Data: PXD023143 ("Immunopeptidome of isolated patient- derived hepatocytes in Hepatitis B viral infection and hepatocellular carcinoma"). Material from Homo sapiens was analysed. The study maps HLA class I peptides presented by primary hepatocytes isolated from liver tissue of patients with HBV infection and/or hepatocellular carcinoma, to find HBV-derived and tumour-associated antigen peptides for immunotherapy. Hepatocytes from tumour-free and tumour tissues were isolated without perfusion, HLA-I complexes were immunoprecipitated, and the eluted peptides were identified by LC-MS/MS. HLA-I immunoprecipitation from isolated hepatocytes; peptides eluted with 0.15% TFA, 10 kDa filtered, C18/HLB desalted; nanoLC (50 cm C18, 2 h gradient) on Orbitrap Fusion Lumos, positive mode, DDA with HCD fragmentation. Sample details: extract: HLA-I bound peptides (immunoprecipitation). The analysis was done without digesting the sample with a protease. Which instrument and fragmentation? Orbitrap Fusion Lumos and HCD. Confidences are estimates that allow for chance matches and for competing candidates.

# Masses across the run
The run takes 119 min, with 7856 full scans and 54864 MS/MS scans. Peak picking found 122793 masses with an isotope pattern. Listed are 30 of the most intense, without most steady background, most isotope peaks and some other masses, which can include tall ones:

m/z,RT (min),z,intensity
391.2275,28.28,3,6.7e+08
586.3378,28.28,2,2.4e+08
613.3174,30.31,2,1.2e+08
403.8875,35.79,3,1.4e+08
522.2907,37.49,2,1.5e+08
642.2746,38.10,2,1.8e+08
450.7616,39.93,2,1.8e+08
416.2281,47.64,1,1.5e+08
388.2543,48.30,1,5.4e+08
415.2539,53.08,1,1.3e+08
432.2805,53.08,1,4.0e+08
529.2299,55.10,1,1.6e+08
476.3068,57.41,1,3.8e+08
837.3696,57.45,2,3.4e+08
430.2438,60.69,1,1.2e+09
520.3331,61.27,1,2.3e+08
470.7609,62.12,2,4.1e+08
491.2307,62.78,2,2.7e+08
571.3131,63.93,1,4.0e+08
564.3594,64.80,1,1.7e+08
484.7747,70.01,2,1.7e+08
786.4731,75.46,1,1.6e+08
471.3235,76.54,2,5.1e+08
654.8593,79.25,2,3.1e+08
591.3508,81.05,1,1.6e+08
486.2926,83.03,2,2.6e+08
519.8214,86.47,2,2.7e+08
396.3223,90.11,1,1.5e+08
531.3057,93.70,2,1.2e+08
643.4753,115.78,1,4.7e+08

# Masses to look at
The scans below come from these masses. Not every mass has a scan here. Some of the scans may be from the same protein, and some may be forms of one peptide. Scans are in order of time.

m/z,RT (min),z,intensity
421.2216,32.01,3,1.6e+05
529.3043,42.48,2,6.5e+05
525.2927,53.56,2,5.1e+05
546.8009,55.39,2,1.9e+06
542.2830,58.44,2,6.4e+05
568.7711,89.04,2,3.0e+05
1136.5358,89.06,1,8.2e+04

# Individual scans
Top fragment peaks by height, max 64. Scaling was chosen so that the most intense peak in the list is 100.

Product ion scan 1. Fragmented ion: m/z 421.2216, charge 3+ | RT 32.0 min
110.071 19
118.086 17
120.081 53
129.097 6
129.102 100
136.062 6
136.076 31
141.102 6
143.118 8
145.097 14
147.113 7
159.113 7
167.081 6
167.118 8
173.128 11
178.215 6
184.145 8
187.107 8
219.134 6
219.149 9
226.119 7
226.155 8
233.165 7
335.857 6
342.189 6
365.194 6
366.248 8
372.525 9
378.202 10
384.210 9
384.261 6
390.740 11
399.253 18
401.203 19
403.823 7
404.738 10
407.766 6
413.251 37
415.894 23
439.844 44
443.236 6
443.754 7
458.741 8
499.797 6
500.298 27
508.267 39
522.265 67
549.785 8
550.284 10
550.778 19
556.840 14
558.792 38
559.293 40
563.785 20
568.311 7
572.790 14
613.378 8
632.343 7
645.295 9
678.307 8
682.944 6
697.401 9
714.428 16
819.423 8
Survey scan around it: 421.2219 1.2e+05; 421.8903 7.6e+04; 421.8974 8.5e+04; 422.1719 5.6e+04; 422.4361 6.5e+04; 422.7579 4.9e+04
Candidates: {"RGQTSDRLETV": "99%"}
From: 17-beta-hydroxysteroid dehydrogenase type 6 (HSD17B6, O14756) (or a close relative)
Assignments: 118.086 [y1], 219.134 [y2], 342.189 [b3], 401.203 [b7^2], 443.236 [b4], 522.265 [b9^2], 563.785 [b10-18^2], 572.790 [b10^2], 645.295 [b6], 819.423 [y7]

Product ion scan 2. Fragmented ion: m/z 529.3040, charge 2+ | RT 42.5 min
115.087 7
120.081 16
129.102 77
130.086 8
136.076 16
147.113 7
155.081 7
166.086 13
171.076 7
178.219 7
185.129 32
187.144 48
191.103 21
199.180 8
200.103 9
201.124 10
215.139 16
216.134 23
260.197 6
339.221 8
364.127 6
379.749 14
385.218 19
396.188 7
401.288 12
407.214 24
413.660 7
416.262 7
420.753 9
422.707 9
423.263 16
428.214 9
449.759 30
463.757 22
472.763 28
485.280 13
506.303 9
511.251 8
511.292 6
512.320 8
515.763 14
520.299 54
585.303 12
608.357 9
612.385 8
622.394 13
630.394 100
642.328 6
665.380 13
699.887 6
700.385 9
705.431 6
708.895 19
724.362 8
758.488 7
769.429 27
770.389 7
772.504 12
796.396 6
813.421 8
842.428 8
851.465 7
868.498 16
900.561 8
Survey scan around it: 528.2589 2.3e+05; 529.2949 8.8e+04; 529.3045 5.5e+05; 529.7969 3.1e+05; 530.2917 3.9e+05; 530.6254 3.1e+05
Candidates: {"[Gln->pyro-Glu]-QTSKTQRLL": "99%"}
From: Arf-GAP with Rho-GAP domain, ANK repeat and PH domain-containing protein 1 (ARAP1, Q96P48)
Assignments: 379.749 [y6^2], 401.288 [y3], 407.214 [b7^2], 423.263 [y7^2], 428.214 [b4], 463.757 [b8^2], 511.251 [b5-18], 512.320 [y4-17], 520.299 [p-18^2], 612.385 [y5-18], 630.394 [y5], 758.488 [y6], 796.396 [b7-17], 813.421 [b7]

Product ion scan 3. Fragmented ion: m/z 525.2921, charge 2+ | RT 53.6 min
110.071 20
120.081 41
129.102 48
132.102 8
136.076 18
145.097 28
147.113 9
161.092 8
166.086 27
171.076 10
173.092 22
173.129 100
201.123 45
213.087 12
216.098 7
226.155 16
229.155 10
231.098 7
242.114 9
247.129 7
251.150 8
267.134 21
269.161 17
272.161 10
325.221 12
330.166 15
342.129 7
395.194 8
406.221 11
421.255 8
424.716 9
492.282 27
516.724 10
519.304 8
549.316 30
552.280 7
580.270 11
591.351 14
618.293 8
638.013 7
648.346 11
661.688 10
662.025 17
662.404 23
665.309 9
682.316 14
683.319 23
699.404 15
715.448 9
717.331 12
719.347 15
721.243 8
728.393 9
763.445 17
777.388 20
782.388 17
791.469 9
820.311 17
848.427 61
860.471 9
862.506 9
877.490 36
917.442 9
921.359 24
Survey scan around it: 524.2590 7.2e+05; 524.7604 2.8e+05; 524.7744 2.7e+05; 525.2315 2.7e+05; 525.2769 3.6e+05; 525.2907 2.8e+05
Candidates: {"TANTIQRVF": "99%"}
From: Leucine-rich repeat serine/threonine-protein kinase 1 (LRRK1, Q38SD2)
Assignments: 120.081 [imm(F)], 145.097 [a2], 166.086 [y1], 173.092 [b2], 421.255 [y3], 549.316 [y4], 662.404 [y5], 763.445 [y6], 860.471 [y7-17], 877.490 [y7]

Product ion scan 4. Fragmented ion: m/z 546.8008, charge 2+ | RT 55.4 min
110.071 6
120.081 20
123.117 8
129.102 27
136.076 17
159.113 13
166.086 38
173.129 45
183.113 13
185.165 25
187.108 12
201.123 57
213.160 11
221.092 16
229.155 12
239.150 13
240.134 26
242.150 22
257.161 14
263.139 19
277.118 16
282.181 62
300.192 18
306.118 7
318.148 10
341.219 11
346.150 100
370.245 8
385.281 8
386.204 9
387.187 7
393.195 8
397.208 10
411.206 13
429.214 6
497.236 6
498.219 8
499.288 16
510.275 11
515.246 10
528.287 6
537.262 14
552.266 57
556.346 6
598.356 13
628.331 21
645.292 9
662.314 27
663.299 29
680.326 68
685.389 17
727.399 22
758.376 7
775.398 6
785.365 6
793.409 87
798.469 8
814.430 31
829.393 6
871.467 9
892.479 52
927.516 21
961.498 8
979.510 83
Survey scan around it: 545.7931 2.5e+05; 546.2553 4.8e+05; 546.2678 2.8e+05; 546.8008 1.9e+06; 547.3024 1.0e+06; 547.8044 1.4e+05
Candidates: {"ISVIQKEEF": "99%"}
From: Dedicator of cytokinesis protein 8 (DOCK8, Q8NF50)
Assignments: 120.081 [imm(F)], 159.113 [int SV-28], 166.086 [y1], 173.129 [a2], 183.113 [b2-18], 185.165 [int VI-28], 187.108 [int SV], 201.123 [b2], 213.160 [int VI], 242.150 [int IQ], 257.161 [int QK], 277.118 [y2-18], 282.181 [b3-18], 300.192 [b3], 341.219 [int VIQ], 370.245 [int IQK], 386.204 [int QKE], 387.187 [int KEE], 397.208 [y6^2], 499.288 [int IQKE], 515.246 [int QKEE], 552.266 [y4], 662.314 [y5-18], 663.299 [y5-17], 680.326 [y5], 775.398 [y6-18], 793.409 [y6], 798.469 [b7], 892.479 [y7], 927.516 [b8], 961.498 [y8-18], 979.510 [y8]

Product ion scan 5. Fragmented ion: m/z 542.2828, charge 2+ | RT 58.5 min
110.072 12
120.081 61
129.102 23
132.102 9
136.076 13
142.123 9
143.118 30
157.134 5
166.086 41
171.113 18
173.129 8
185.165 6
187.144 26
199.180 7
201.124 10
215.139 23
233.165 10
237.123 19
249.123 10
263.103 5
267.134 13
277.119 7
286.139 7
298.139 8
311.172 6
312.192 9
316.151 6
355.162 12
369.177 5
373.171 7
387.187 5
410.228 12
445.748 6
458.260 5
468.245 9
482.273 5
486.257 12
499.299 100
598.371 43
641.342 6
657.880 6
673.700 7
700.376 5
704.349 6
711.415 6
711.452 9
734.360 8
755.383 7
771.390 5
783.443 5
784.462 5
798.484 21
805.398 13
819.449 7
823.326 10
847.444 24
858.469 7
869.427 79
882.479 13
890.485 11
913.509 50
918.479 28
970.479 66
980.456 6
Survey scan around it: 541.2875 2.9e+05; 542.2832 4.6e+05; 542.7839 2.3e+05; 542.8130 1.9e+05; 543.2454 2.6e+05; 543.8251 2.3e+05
Candidates: {"ITNNRTFAF": "99%"}
From: Arf-GAP with Rho-GAP domain, ANK repeat and PH domain-containing protein 1 (ARAP1, Q96P48)
Assignments: 120.081 [imm(F)], 166.086 [y1], 187.144 [a2], 215.139 [b2], 237.123 [y2], 311.172 [b3-18], 641.342 [y5], 700.376 [b6], 755.383 [y6], 819.449 [a7], 847.444 [b7], 869.427 [y7], 890.485 [a8], 918.479 [b8], 970.479 [y8]

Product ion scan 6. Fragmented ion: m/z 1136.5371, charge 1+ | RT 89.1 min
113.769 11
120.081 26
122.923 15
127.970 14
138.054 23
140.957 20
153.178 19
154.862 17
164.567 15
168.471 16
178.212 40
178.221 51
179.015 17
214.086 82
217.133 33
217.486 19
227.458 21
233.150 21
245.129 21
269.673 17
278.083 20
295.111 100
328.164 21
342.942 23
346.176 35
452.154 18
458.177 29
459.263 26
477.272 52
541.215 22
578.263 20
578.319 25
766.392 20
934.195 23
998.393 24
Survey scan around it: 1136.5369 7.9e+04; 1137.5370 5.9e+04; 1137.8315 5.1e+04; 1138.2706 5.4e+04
Candidates: {"FM[Oxidation]YTTPFTL": "99%"}
From: Dedicator of cytokinesis protein 8 (DOCK8, Q8NF50)
Assignments: 120.081 [imm(F)], 233.150 [y2], 295.111 [b2], 328.164 [int TPF-18], 346.176 [int TPF], 458.177 [b3], 459.263 [y4-18], 477.272 [y4], 541.215 [b4-18], 578.319 [y5]

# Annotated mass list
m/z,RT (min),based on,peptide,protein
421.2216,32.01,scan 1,RGQTSDRLETV,HSD17B6 (or a close relative)
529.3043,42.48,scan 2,[Gln->pyro-Glu]-QTSKTQRLL,ARAP1
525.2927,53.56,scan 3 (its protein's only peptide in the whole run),TANTIQRVF,LRRK1 (rests on one peptide)
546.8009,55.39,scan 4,ISVIQKEEF,DOCK8
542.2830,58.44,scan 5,ITNNRTFAF,ARAP1
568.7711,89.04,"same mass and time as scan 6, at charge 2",FM[Oxidation]YTTPFTL,DOCK8
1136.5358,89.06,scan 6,FM[Oxidation]YTTPFTL,DOCK8

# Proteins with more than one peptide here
- Scans 2 and 5: 2 peptides of Arf-GAP with Rho-GAP domain, ANK repeat and PH domain-containing protein 1 (ARAP1, Q96P48). These scans cover residues 391-399 and 997-1005 of its 1450 residues.
- Scans 4 and 6: 2 peptides of Dedicator of cytokinesis protein 8 (DOCK8, Q8NF50). These scans cover residues 1893-1901 and 1932-1940 of its 2099 residues.